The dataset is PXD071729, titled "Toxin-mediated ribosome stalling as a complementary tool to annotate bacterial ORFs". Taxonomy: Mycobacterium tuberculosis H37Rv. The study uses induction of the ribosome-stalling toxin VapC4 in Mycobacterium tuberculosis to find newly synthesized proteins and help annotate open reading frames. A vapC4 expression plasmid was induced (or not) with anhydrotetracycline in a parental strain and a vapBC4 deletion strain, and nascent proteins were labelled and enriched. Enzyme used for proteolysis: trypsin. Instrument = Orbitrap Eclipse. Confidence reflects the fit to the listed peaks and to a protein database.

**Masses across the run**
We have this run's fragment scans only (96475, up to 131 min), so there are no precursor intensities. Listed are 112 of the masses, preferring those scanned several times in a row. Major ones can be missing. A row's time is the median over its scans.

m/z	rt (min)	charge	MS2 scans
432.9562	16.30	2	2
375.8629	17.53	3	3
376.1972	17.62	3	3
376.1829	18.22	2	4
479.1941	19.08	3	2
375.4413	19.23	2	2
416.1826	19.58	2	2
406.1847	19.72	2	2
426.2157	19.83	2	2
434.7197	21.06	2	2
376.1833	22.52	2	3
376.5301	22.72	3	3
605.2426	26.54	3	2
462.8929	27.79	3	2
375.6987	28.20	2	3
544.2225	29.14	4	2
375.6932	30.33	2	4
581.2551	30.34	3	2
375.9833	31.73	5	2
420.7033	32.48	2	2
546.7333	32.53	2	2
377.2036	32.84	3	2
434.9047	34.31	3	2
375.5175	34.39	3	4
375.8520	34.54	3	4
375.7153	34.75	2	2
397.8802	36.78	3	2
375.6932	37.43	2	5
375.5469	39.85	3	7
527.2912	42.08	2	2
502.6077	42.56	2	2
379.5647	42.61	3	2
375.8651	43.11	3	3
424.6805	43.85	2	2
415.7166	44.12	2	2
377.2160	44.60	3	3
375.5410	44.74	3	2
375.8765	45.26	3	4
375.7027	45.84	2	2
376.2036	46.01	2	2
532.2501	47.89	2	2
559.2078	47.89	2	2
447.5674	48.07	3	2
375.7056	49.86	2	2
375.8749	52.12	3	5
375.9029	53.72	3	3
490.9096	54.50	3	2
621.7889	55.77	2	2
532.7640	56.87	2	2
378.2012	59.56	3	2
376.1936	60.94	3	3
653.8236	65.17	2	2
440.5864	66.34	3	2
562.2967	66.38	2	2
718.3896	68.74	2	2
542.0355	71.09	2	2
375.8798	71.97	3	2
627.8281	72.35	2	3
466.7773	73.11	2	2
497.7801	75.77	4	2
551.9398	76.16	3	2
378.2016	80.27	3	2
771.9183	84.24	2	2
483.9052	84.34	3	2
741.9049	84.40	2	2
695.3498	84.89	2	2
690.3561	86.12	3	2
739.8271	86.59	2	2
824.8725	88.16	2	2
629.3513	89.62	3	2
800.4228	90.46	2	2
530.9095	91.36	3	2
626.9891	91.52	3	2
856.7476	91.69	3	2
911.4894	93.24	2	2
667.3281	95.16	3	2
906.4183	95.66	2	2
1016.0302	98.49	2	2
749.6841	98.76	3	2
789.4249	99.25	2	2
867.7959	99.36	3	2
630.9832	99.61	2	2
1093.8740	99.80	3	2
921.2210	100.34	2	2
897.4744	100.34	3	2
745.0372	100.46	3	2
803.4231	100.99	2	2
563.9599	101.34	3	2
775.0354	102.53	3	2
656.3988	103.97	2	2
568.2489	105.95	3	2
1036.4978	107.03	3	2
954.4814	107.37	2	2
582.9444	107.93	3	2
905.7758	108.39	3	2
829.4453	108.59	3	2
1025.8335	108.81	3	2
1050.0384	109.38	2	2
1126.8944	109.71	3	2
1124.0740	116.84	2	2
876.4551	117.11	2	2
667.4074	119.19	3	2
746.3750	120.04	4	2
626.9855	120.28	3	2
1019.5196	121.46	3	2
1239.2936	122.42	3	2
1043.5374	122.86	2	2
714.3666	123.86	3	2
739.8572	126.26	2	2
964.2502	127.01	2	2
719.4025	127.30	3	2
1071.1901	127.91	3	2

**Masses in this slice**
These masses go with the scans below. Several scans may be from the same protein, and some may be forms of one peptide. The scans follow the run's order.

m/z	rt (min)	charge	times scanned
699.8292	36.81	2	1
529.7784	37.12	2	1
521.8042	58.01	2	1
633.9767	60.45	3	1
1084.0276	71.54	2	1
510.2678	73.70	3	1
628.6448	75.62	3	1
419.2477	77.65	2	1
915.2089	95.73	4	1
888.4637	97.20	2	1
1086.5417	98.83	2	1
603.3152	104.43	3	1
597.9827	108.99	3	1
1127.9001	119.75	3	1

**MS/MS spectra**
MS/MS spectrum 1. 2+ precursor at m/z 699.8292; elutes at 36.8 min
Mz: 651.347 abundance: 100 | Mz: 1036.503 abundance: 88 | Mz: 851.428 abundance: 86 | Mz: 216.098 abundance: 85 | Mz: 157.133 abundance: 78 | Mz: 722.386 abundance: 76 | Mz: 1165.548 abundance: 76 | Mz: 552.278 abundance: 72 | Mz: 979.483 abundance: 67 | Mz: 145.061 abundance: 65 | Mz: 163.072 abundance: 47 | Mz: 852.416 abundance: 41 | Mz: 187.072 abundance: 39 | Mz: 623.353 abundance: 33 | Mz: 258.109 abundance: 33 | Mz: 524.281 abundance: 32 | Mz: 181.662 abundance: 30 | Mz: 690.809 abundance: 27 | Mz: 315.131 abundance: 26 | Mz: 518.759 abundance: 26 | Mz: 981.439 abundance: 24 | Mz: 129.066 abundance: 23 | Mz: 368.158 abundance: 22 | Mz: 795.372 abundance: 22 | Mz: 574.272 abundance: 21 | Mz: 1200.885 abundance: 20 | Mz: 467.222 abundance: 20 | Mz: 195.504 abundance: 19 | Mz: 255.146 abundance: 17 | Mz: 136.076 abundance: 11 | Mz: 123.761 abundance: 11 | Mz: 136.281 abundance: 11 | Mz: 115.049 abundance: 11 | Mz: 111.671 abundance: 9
Assigned peaks: {"163.072": "y2 +GS", "552.278": "b5", "651.347": "b6 +V", "722.386": "b7 +A", "851.428": "b8 +E", "979.483": "b9 +Q", "1036.503": "b10 +G", "518.759": "b10(2+)", "1165.548": "b11 +E", "145.061": "y2-H2O", "216.098": "y3-H2O", "574.272": "b11-H2O(2+)", "157.133": "a2", "524.281": "a5", "623.353": "a6", "129.066": "int AG", "187.072": "int GE", "258.109": "int EQ", "315.131": "int EQG", "368.158": "int TEH", "467.222": "int TEHV"}
Possible identities:
#1 AITEHVAEQGEAGS [0.99]

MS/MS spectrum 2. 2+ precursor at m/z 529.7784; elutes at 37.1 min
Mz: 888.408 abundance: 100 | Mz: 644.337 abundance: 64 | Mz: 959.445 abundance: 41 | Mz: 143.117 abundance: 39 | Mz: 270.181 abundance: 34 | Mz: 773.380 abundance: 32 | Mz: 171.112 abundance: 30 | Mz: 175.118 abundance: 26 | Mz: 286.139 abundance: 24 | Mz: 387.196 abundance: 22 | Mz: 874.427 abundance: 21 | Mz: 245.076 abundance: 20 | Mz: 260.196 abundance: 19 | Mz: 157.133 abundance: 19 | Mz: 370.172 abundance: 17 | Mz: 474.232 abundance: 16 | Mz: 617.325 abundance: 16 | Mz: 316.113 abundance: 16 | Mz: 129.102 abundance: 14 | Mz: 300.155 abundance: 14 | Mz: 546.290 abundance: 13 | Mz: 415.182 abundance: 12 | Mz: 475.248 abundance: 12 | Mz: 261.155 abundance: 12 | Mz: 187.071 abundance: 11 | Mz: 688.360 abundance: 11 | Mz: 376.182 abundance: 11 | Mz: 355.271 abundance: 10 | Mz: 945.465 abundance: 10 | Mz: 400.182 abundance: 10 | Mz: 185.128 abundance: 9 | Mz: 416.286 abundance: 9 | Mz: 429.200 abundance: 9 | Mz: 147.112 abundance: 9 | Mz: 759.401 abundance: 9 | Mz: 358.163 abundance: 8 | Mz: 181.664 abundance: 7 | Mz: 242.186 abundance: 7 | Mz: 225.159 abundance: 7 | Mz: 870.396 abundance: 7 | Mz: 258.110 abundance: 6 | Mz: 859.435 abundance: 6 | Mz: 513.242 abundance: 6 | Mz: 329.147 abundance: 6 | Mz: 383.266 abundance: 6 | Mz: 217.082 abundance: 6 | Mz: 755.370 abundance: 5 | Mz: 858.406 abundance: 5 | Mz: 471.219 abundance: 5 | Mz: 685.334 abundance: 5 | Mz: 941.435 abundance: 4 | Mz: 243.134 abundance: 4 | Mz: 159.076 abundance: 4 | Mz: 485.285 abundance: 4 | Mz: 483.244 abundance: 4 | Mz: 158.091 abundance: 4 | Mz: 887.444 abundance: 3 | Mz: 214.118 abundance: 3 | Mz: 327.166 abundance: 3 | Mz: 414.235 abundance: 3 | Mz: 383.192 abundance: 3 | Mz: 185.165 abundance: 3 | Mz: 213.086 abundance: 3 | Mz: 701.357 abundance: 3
Assigned peaks: {"147.112": "y1 +K", "261.155": "y2 +N", "376.182": "y3 +D", "475.248": "y4 +V", "546.290": "y5 +A", "617.325": "y6 +A", "688.360": "y7 +A", "759.401": "y8 +A", "874.427": "y9 +D", "945.465": "y10 +A", "185.128": "b2 +LA", "300.155": "b3 +D", "129.102": "y1-H2O", "429.200": "y9-NH3(2+)", "157.133": "a2"}
Possible identities:
#1 LADAAAAVDNK [0.99]

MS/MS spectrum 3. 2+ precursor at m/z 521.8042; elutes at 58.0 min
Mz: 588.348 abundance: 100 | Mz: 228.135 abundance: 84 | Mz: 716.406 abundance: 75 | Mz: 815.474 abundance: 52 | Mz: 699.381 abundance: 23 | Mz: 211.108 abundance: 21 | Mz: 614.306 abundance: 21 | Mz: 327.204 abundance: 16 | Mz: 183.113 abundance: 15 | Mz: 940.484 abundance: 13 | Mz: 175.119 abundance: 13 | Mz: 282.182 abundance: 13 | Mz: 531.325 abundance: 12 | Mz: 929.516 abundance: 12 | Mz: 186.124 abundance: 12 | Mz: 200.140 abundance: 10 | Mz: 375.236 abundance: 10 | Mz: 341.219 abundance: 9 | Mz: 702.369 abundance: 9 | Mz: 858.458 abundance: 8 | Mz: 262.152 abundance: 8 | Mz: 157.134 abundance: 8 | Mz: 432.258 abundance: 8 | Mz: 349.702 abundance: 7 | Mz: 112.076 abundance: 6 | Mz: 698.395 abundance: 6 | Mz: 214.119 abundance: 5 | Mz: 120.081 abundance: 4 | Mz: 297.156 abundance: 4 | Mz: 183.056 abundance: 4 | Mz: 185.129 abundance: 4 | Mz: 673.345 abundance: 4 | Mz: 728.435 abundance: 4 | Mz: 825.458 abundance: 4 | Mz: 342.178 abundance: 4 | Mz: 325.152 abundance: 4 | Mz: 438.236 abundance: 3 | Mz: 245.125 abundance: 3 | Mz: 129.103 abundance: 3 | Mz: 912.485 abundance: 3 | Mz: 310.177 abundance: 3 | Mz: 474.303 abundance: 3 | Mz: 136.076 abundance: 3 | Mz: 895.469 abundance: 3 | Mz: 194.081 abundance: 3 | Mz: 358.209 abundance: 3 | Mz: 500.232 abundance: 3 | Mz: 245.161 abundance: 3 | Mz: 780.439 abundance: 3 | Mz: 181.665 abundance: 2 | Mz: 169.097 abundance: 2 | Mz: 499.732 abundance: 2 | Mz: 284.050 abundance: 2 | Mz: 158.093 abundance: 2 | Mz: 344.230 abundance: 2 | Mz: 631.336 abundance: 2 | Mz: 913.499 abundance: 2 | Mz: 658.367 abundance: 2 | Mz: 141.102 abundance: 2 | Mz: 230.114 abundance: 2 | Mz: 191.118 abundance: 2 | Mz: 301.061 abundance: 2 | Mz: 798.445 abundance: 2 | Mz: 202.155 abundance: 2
Assigned peaks: {"175.119": "y1 +R", "262.152": "y2 +S", "375.236": "y3 +L", "474.303": "y4 +V", "531.325": "y5 +G", "588.348": "y6 +G", "716.406": "y7 +Q", "815.474": "y8 +V", "929.516": "y9 +N", "228.135": "b2 +LN", "327.204": "b3 +V", "158.093": "y1-NH3", "245.125": "y2-NH3", "358.209": "y3-NH3", "698.395": "y7-H2O", "699.381": "y7-NH3", "349.702": "y7-H2O(2+)", "798.445": "y8-NH3", "912.485": "y9-NH3", "211.108": "b2-NH3", "310.177": "b3-NH3", "438.236": "b4-NH3", "200.140": "a2", "186.124": "int NV-CO", "214.119": "int NV", "342.178": "int NVQ"}
Possible identities:
#1 LNVQGGVLSR [0.99]

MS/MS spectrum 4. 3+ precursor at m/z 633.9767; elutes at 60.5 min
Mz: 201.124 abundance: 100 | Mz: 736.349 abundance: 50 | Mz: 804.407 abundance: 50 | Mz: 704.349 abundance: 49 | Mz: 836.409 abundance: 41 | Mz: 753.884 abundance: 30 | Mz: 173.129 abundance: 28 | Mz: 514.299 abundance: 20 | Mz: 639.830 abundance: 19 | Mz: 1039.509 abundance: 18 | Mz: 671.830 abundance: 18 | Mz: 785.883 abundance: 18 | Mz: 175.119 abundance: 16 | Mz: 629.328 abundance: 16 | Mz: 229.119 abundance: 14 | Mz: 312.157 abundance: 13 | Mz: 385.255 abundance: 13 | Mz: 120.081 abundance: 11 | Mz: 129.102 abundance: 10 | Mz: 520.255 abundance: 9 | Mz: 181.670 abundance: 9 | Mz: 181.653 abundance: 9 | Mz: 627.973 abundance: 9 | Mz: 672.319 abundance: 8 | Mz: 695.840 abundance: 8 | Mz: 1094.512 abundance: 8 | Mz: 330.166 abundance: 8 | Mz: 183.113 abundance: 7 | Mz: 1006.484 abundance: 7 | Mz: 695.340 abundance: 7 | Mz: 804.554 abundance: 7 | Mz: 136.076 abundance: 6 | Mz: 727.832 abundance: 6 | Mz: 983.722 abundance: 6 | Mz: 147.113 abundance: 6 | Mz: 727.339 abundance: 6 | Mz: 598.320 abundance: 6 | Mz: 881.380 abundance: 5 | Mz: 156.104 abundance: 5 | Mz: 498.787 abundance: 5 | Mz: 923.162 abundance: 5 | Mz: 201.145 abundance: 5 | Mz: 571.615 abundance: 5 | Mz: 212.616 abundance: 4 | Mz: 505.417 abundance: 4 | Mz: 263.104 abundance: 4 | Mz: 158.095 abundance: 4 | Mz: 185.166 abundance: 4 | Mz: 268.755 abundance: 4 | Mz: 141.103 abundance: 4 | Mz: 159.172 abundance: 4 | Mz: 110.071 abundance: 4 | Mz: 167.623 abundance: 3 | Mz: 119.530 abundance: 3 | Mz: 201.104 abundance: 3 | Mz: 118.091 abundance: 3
Assigned peaks: {"175.119": "y1 +R", "385.255": "y3 +PI", "514.299": "y4 +E", "629.328": "y5 +D", "1039.509": "y9", "520.255": "y9(2+)", "671.830": "y11(2+) +M[Oxidation]R", "736.349": "y12(2+) +E", "785.883": "y13(2+) +V", "836.409": "y14(2+) +T", "229.119": "b2 +DI", "330.166": "b3 +T", "158.095": "y1-NH3", "639.830": "y11-CH4SO(2+)", "704.349": "y12-CH4SO(2+)", "727.832": "y12-NH3(2+)", "753.884": "y13-CH4SO(2+)", "804.407": "y14-CH4SO(2+)", "312.157": "b3-H2O", "201.124": "a2", "627.973": "p-H2O(3+)"}
Possible identities:
#1 DITVEM[Oxidation]RPPTDDEPIR [0.99]

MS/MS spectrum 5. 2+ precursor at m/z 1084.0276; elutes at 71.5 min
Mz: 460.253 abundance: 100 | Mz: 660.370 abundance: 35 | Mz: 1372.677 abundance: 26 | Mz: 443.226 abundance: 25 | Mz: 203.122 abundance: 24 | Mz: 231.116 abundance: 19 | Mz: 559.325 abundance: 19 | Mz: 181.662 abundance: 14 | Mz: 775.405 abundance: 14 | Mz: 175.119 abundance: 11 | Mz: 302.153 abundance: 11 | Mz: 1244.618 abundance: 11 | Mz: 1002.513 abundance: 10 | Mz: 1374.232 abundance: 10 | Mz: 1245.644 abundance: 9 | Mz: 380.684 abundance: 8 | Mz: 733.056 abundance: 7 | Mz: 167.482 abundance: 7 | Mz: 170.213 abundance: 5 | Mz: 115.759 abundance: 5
Assigned peaks: {"175.119": "y1 +R", "460.253": "y4 +PTS", "559.325": "y5 +V", "660.370": "y6 +T", "775.405": "y7 +D", "1002.513": "y9 +NI", "1244.618": "y11 +NQ", "1372.677": "y13 +GA", "231.116": "b2 +MV", "302.153": "b3 +A", "443.226": "y4-NH3", "203.122": "a2"}
Possible identities:
#1 MVASTSAFGANQNIDTVPTSR [0.99]

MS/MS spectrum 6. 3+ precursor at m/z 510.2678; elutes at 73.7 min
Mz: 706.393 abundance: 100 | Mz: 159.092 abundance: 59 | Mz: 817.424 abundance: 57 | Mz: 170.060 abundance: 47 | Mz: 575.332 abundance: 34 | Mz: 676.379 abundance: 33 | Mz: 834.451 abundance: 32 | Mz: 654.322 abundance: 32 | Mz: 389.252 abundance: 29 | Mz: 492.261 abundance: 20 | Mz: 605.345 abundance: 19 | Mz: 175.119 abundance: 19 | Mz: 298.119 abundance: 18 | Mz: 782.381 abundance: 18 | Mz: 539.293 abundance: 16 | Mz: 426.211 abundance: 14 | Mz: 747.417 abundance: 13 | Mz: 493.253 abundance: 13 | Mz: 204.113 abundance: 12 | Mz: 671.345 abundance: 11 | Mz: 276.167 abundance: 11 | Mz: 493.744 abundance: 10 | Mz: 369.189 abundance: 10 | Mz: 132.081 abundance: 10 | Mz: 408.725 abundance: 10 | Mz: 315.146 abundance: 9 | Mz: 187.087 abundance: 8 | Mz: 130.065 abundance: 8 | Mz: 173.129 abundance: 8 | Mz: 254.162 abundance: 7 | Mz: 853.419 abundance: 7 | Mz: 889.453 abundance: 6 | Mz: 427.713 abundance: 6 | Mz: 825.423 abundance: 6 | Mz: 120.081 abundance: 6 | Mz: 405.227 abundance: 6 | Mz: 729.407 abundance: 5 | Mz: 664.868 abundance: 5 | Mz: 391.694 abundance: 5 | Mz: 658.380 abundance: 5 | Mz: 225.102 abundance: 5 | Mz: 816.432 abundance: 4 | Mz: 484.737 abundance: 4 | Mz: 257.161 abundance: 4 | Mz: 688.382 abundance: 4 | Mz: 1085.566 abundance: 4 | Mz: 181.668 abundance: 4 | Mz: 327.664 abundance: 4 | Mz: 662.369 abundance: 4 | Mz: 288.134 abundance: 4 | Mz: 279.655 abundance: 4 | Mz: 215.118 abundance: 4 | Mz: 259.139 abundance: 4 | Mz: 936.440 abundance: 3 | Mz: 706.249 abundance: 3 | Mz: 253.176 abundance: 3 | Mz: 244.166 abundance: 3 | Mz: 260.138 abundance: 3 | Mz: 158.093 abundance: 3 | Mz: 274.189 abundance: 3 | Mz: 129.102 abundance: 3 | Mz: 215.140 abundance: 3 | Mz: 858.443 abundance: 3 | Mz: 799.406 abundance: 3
Assigned peaks: {"175.119": "y1 +R", "276.167": "y2 +T", "389.252": "y3 +L", "575.332": "y4 +W", "676.379": "y5 +T", "747.417": "y6 +A", "254.162": "b2 +RP", "369.189": "b3 +D", "426.211": "b4 +G", "539.293": "b5 +L", "654.322": "b6 +D", "327.664": "b6(2+)", "782.381": "b7 +Q", "391.694": "b7(2+)", "853.419": "b8 +A", "158.093": "y1-NH3", "259.139": "y2-NH3", "279.655": "y4-NH3(2+)", "729.407": "y6-H2O", "858.443": "y7-NH3", "1085.566": "y9-H2O", "825.423": "a8", "215.140": "int LT", "260.138": "int TW-CO", "288.134": "int TW", "159.092": "imm. W"}
Possible identities:
#1 RPDGLDQATWLTR [0.99]
Probable second peptide in the scan: WQTLSMVR, 2+, precursor 510.77. Ions: y2 274.189, b2 315.146, y3 405.227, y4 492.261, y5 605.345, y6 706.393, y7 834.451

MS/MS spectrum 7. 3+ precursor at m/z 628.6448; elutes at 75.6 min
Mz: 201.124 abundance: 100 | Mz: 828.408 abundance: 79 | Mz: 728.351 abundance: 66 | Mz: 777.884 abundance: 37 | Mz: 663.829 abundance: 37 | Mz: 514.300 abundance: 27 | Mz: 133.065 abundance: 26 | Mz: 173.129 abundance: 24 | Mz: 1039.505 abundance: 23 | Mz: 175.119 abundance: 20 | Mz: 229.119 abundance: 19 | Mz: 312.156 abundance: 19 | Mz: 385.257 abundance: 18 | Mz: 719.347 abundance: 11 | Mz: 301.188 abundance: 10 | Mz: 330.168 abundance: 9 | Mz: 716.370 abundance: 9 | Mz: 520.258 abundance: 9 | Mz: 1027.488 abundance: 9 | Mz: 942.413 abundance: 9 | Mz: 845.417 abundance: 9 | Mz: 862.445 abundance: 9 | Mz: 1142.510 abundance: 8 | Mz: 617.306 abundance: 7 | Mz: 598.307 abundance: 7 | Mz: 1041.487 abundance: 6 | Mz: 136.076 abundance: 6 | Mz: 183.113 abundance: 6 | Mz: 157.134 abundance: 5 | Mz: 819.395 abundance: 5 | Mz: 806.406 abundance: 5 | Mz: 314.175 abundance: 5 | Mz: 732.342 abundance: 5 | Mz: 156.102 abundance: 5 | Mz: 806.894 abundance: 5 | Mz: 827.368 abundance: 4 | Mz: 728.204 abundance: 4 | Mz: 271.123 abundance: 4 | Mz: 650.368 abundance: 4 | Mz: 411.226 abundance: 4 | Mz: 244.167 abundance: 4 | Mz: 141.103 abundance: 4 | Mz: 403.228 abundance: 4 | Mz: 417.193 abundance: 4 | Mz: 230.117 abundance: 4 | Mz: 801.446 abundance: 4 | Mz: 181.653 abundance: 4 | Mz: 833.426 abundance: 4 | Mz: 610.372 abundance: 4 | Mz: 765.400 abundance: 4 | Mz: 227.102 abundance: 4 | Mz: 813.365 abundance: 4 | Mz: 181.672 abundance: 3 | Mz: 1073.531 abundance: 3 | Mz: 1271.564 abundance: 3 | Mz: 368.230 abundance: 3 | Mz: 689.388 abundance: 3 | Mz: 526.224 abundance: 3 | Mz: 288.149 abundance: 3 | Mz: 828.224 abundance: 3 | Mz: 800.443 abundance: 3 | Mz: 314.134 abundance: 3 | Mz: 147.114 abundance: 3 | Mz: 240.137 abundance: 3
Compared with scan 4, this peptide measures about 16.00 Da lighter. Shared peaks include that scan's b2, b3, y1, y3 and y4. Moved by the same mass, divided by the ion's charge: that scan's y11(2+) to 663.829, y12(2+) to 728.351, y13(2+) to 777.884, y14(2+) to 828.408.
Assigned peaks: {"175.119": "y1 +R", "385.257": "y3 +PI", "514.300": "y4 +E", "598.307": "y10(2+)", "663.829": "y11(2+) +M", "728.351": "y12(2+) +E", "777.884": "y13(2+) +V", "828.408": "y14(2+) +T", "229.119": "b2 +DI", "330.168": "b3 +T", "845.417": "b7", "368.230": "y3-NH3", "719.347": "y12-H2O(2+)", "819.395": "y14-H2O(2+)", "312.156": "b3-H2O", "411.226": "b4-H2O", "201.124": "a2", "227.102": "int EP", "288.149": "int MR", "314.134": "int PTD", "417.193": "int EMR"}
Possible identities:
#1 DITVEMRPPTDDEPIR [0.99]

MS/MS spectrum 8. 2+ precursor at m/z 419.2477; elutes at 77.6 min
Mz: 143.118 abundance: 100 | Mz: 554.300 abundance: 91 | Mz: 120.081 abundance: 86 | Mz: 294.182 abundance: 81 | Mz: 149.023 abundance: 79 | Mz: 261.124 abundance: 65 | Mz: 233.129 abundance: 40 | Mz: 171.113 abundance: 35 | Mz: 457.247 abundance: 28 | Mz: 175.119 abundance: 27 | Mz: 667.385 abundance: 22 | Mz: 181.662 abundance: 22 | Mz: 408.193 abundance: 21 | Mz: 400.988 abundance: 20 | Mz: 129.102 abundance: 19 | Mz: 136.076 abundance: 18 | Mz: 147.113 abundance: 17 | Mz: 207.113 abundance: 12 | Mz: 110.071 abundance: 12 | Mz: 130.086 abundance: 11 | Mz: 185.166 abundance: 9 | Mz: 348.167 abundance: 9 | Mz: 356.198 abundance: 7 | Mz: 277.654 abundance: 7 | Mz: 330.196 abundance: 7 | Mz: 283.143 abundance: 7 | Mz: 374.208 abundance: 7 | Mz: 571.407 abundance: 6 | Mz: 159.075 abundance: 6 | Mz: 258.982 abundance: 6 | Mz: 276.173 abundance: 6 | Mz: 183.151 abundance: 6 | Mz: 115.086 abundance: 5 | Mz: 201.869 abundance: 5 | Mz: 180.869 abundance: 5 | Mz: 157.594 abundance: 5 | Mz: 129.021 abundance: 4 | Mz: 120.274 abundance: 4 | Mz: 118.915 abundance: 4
Assigned peaks: {"147.113": "y1 +K", "294.182": "y2 +F", "457.247": "y3 +Y", "554.300": "y4 +P", "277.654": "y4(2+)", "667.385": "y5 +I", "171.113": "b2 +AV", "129.102": "y1-H2O", "130.086": "y1-NH3", "276.173": "y2-H2O", "143.118": "a2", "233.129": "int PY-CO", "261.124": "int PY", "374.208": "int IPY", "408.193": "int PYF", "120.081": "imm. F", "136.076": "imm. Y"}
Possible identities:
#1 AVIPYFK [0.99]

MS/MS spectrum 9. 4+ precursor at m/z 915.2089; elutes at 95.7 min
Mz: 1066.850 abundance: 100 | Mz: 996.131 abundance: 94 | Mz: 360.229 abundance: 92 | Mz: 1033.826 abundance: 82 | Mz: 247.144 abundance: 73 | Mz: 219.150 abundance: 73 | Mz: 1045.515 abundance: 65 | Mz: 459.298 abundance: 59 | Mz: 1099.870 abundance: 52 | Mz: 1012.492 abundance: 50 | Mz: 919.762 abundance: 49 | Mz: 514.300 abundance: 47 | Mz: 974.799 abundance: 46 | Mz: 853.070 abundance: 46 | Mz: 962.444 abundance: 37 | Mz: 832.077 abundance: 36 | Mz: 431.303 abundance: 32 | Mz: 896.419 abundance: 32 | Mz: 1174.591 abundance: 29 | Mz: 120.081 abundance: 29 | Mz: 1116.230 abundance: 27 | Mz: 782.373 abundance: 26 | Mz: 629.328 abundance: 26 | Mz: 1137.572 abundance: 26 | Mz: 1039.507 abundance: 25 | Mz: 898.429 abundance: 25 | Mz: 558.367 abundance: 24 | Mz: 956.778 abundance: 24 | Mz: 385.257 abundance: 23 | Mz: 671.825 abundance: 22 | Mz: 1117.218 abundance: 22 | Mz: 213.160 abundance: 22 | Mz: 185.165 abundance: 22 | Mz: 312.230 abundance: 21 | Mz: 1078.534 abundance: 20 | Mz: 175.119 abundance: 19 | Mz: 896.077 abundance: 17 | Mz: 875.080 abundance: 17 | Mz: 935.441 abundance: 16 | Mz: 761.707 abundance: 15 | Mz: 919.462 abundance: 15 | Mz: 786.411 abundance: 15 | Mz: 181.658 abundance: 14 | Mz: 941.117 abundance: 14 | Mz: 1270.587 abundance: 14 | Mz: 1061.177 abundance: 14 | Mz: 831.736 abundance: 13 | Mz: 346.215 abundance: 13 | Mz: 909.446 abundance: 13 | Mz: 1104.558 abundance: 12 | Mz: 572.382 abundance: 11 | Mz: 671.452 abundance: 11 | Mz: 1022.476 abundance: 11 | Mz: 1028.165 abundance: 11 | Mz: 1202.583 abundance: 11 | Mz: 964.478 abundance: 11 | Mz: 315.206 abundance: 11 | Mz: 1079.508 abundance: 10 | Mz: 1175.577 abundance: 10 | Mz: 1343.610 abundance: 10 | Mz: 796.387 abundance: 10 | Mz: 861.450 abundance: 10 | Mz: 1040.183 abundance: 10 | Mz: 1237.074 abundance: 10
Assigned peaks: {"175.119": "y1 +R", "385.257": "y3 +PI", "514.300": "y4 +E", "629.328": "y5 +D", "1039.507": "y9", "671.825": "y11(2+) +M[Oxidation]R", "782.373": "y20(3+)", "853.070": "y22(3+) +PD", "1343.610": "y23(2+) +E", "896.077": "y23(3+)", "919.762": "y24(3+) +A", "962.444": "y25(3+) +Q", "996.131": "y26(3+) +T", "1033.826": "y27(3+) +L", "1066.850": "y28(3+) +V", "1099.870": "y29(3+) +V", "1137.572": "y30(3+) +L", "247.144": "b2 +FV", "360.229": "b3 +L", "459.298": "b4 +V", "558.367": "b5 +V", "671.452": "b6 +L", "1022.476": "y9-NH3", "1270.587": "y22-NH3(2+)", "219.150": "a2", "431.303": "a4", "185.165": "int VL-CO", "213.160": "int VL", "312.230": "int VLV", "120.081": "imm. F", "896.419": "y23(3+) isotope"}
Possible identities:
#1 FVLVVLTQAEPDSSDRDITVEM[Oxidation]RPPTDDEPIR isolated at M+1 [0.98]

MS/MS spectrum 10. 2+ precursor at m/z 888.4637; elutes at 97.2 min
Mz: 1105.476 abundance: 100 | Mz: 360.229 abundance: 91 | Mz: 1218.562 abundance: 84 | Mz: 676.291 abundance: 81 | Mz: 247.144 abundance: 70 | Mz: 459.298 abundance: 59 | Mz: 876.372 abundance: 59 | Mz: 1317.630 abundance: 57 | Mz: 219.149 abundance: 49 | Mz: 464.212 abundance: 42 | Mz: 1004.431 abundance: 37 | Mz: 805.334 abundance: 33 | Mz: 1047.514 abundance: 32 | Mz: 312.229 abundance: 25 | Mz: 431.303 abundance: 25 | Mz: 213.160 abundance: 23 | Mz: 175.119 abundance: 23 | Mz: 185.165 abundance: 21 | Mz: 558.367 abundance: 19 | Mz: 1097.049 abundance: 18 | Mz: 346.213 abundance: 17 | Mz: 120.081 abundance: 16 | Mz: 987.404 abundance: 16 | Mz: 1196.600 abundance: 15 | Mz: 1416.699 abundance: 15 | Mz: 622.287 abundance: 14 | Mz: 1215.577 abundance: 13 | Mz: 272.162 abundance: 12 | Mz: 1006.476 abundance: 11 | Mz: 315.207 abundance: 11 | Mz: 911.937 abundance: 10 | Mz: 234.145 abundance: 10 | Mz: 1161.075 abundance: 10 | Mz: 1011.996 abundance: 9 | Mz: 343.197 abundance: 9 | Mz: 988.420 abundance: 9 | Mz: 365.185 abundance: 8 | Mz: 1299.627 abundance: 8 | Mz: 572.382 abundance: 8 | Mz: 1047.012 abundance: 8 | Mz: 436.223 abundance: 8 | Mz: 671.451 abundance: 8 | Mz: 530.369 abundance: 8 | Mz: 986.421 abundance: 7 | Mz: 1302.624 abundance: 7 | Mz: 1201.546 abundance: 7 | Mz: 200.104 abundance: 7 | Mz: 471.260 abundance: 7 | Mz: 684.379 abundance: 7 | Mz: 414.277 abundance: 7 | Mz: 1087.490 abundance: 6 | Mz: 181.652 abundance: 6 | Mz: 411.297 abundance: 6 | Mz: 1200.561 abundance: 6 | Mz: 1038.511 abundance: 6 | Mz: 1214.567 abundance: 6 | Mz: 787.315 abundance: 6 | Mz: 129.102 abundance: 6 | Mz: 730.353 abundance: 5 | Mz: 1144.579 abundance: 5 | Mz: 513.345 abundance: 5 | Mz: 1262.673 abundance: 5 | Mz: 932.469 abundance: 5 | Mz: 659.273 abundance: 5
Assigned peaks: {"175.119": "y1 +R", "464.212": "y4 +SSD", "676.291": "y6 +PD", "805.334": "y7 +E", "876.372": "y8 +A", "1004.431": "y9 +Q", "1105.476": "y10 +T", "1218.562": "y11 +L", "1317.630": "y12 +V", "1416.699": "y13 +V", "247.144": "b2 +FV", "360.229": "b3 +L", "459.298": "b4 +V", "558.367": "b5 +V", "671.451": "b6 +L", "986.421": "y9-H2O", "987.404": "y9-NH3", "1200.561": "y11-H2O", "1201.546": "y11-NH3", "1299.627": "y12-H2O", "219.149": "a2", "431.303": "a4", "530.369": "a5", "185.165": "int VL-CO", "200.104": "int QA", "213.160": "int VL", "312.229": "int VLV", "343.197": "int LTQ", "411.297": "int VLVV", "120.081": "imm. F"}
Possible identities:
#1 FVLVVLTQAEPDSSDR [0.99]

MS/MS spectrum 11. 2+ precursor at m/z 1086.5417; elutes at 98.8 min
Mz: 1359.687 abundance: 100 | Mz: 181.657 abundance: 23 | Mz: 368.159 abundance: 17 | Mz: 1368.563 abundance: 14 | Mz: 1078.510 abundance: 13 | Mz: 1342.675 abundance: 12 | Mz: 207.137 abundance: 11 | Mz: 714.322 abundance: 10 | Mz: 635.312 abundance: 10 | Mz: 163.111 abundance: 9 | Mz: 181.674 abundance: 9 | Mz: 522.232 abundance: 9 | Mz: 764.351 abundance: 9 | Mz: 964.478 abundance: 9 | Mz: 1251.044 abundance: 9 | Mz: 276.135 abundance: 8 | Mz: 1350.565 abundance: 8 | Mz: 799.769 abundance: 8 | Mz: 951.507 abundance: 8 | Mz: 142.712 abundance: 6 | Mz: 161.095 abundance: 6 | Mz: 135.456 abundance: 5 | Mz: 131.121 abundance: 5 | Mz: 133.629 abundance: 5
Assigned peaks: {"635.312": "y6", "764.351": "y7 +E", "964.478": "y9 +TV", "1078.510": "y10 +N", "1359.687": "y13 +PLA", "368.159": "b3 +YFG", "714.322": "b7", "1342.675": "y13-NH3", "276.135": "int FGA"}
Possible identities:
#1 YFGAAGFVPLANTVEGTQSSR [0.90]

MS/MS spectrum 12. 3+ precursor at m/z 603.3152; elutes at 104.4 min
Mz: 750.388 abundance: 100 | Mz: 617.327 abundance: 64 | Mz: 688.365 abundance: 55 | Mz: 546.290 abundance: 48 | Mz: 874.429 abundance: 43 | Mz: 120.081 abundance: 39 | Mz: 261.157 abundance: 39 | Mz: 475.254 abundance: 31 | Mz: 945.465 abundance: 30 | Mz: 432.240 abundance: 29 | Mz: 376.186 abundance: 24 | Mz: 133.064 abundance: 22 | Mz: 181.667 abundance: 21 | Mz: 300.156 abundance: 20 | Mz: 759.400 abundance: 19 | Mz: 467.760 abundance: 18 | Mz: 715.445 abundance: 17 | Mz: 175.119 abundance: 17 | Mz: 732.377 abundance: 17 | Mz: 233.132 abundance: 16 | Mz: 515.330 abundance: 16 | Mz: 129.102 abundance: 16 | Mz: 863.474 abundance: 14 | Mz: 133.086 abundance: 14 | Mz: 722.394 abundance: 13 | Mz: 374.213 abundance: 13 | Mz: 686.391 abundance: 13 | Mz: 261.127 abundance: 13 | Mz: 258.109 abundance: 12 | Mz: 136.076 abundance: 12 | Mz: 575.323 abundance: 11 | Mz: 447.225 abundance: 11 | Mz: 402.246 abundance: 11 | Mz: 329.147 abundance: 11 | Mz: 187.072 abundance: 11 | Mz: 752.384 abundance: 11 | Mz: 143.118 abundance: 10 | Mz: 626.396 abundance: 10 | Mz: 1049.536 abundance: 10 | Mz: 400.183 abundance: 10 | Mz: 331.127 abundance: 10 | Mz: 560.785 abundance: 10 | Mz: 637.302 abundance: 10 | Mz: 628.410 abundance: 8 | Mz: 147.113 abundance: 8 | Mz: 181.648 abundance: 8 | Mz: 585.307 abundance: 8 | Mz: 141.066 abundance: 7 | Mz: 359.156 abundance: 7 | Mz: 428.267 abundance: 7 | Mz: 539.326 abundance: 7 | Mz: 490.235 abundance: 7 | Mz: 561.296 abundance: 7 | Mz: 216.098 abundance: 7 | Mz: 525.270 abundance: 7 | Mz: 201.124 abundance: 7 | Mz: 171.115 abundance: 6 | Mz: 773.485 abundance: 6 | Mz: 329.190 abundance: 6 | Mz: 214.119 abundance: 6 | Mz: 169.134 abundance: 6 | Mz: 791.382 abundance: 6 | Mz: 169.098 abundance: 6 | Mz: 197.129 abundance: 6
Against scan 2, the neutral mass is about 749.38 Da heavier. Recurring here: that scan's y2, y3, y5, y6, y7, y8, y9 and y10. Shifted by that mass: scan 2's b3 to 1049.536 (b10 here).
Assigned peaks: {"147.113": "y1 +K", "261.157": "y2 +N", "376.186": "y3 +D", "546.290": "y5 +AV", "617.327": "y6 +A", "688.365": "y7 +A", "759.400": "y8 +A", "874.429": "y9 +D", "945.465": "y10 +A", "261.127": "b2 +M[Oxidation]I", "374.213": "b3 +L", "750.388": "b7", "863.474": "b8 +L", "1049.536": "b10 +AD", "129.102": "y1-H2O", "359.156": "y3-NH3", "197.129": "b2-CH4SO", "585.307": "b6-H2O", "686.391": "b7-CH4SO", "732.377": "b7-H2O", "233.132": "a2", "722.394": "a7", "143.118": "int AV-CO", "171.115": "int AV", "187.072": "int AD", "214.119": "int AAA", "258.109": "int ADA", "300.156": "int LAD", "329.147": "int VDN", "400.183": "int AVDN", "447.225": "int FLAD", "120.081": "imm. F"}
Possible identities:
#1 M[Oxidation]ILTGAFLADAAAAVDNK [0.99]

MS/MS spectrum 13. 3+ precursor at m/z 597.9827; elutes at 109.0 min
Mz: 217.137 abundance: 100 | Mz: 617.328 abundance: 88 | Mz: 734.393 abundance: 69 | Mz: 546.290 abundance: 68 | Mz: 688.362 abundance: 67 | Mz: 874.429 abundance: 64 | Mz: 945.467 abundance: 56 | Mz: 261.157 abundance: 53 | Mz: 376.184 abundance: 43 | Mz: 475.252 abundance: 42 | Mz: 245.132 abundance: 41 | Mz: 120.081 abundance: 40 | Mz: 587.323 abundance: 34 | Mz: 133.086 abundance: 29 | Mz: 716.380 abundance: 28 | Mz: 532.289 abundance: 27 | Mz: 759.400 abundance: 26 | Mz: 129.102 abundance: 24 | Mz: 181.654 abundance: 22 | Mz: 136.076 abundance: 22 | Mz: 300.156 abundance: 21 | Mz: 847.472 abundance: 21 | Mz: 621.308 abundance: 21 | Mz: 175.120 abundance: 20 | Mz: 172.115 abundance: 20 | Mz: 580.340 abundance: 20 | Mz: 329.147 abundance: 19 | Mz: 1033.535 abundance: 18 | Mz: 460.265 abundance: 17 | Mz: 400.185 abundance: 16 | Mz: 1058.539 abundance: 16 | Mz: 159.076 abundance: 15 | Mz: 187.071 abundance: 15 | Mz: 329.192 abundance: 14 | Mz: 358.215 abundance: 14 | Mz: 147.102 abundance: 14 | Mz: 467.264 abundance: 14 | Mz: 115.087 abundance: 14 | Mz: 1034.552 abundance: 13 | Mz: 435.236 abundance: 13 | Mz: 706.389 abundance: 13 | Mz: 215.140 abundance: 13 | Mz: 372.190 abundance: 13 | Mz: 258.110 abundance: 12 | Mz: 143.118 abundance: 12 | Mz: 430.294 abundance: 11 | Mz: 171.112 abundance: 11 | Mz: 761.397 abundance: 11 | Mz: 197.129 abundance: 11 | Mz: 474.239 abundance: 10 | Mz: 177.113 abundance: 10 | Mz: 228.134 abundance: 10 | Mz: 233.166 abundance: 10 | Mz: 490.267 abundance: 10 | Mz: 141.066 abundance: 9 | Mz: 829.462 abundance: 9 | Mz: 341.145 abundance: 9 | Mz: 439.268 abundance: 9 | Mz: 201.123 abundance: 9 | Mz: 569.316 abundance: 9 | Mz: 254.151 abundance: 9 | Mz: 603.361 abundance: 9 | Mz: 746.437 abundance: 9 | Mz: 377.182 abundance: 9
Relative to scan 12, the neutral mass is about 16.00 Da lighter. Shared peaks include that scan's y2, y3, y5, y6, y7, y8, y9 and y10. Shifted by that mass: that scan's b2 to 245.132, b3 to 358.215, b7 to 734.393, b8 to 847.472, b10 to 1033.535.
Assigned peaks: {"261.157": "y2 +NK", "376.184": "y3 +D", "475.252": "y4 +V", "546.290": "y5 +A", "617.328": "y6 +A", "688.362": "y7 +A", "759.400": "y8 +A", "874.429": "y9 +D", "945.467": "y10 +A", "1058.539": "y11 +L", "245.132": "b2 +MI", "358.215": "b3 +L", "587.323": "b6 +TGA", "734.393": "b7 +F", "847.472": "b8 +L", "1033.535": "b10 +AD", "129.102": "y1-H2O", "569.316": "b6-H2O", "716.380": "b7-H2O", "829.462": "b8-H2O", "217.137": "a2", "141.066": "int TG-H2O", "143.118": "int AV-CO", "159.076": "int TG", "171.112": "int AV", "187.071": "int AD", "197.129": "int LT-H2O", "215.140": "int LT", "258.110": "int ADA", "300.156": "int LAD", "329.147": "int VDN", "377.182": "int TGAF", "400.185": "int AVDN", "120.081": "imm. F"}
Possible identities:
#1 MILTGAFLADAAAAVDNK [0.99]

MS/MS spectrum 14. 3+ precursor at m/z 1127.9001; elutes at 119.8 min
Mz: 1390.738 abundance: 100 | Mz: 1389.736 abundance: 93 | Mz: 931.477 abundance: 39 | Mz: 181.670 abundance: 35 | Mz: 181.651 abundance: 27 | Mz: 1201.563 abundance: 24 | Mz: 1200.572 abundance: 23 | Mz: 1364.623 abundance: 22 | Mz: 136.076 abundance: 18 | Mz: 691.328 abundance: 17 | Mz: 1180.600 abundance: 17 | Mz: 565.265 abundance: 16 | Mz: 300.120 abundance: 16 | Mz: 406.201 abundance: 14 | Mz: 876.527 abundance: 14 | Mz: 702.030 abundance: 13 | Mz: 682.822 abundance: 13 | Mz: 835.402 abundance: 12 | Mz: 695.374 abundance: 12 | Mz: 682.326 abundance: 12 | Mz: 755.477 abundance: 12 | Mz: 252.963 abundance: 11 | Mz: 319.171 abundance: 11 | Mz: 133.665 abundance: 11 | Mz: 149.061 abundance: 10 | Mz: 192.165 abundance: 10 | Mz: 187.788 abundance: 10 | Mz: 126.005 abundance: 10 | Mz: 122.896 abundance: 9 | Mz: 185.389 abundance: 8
Assigned peaks: {"319.171": "y3 +GSR", "406.201": "y4 +S", "931.477": "y9", "1389.736": "y13", "695.374": "y13(2+)", "1201.563": "b11", "1364.623": "b12 +Y", "136.076": "imm. Y", "1390.738": "y13 isotope"}
Possible identities:
#1 LLAQ[Deamidated]EC[Carbamidomethyl]DELGAYLVTESVPLTFPSLVESGSR [0.35]

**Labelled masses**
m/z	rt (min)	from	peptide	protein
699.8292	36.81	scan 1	AITEHVAEQGEAGS	Possible monooxygenase (I6X7W8)
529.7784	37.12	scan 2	LADAAAAVDNK	Conserved protein (O69714)
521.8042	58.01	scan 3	LNVQGGVLSR	Conserved protein (O69714)
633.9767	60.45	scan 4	DITVEM[Oxidation]RPPTDDEPIR	Conserved protein (O69714)
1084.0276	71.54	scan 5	MVASTSAFGANQNIDTVPTSR	Uncharacterized protein (O07755)
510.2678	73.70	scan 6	RPDGLDQATWLTR	Uncharacterized protein (O07755)
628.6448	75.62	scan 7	DITVEMRPPTDDEPIR	Conserved protein (O69714)
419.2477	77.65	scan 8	AVIPYFK	Possible monooxygenase (I6X7W8)
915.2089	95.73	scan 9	FVLVVLTQAEPDSSDRDITVEM[Oxidation]RPPTDDEPIR isolated at M+1	Conserved protein (O69714)
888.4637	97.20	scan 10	FVLVVLTQAEPDSSDR	Conserved protein (O69714)
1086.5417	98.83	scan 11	YFGAAGFVPLANTVEGTQSSR	Possible monooxygenase (I6X7W8)
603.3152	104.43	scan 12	M[Oxidation]ILTGAFLADAAAAVDNK	Conserved protein (O69714)
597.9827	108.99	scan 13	MILTGAFLADAAAAVDNK	Conserved protein (O69714)
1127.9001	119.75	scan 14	LLAQ[Deamidated]EC[Carbamidomethyl]DELGAYLVTESVPLTFPSLVESGSR (only a guess)	Uncharacterized protein (O07755), if the peptide is right

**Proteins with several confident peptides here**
- Scans 1, 8 and 11: 3 peptides of Possible monooxygenase (Rv3618, I6X7W8). These scans cover residues 265-285, 345-351 and 382-395 of its 395 residues.
- Scans 2, 3, 4, 7, 9, 10, 12 and 13: 6 peptides of Conserved protein (Rv3747, O69714). These scans cover residues 1-28 and 39-70 of its 127 residues.
- Scans 5 and 6: 2 peptides of Uncharacterized protein (Rv1874, O07755). These scans cover residues 118-130 and 199-219 of its 228 residues. Scan 14 may belong here too.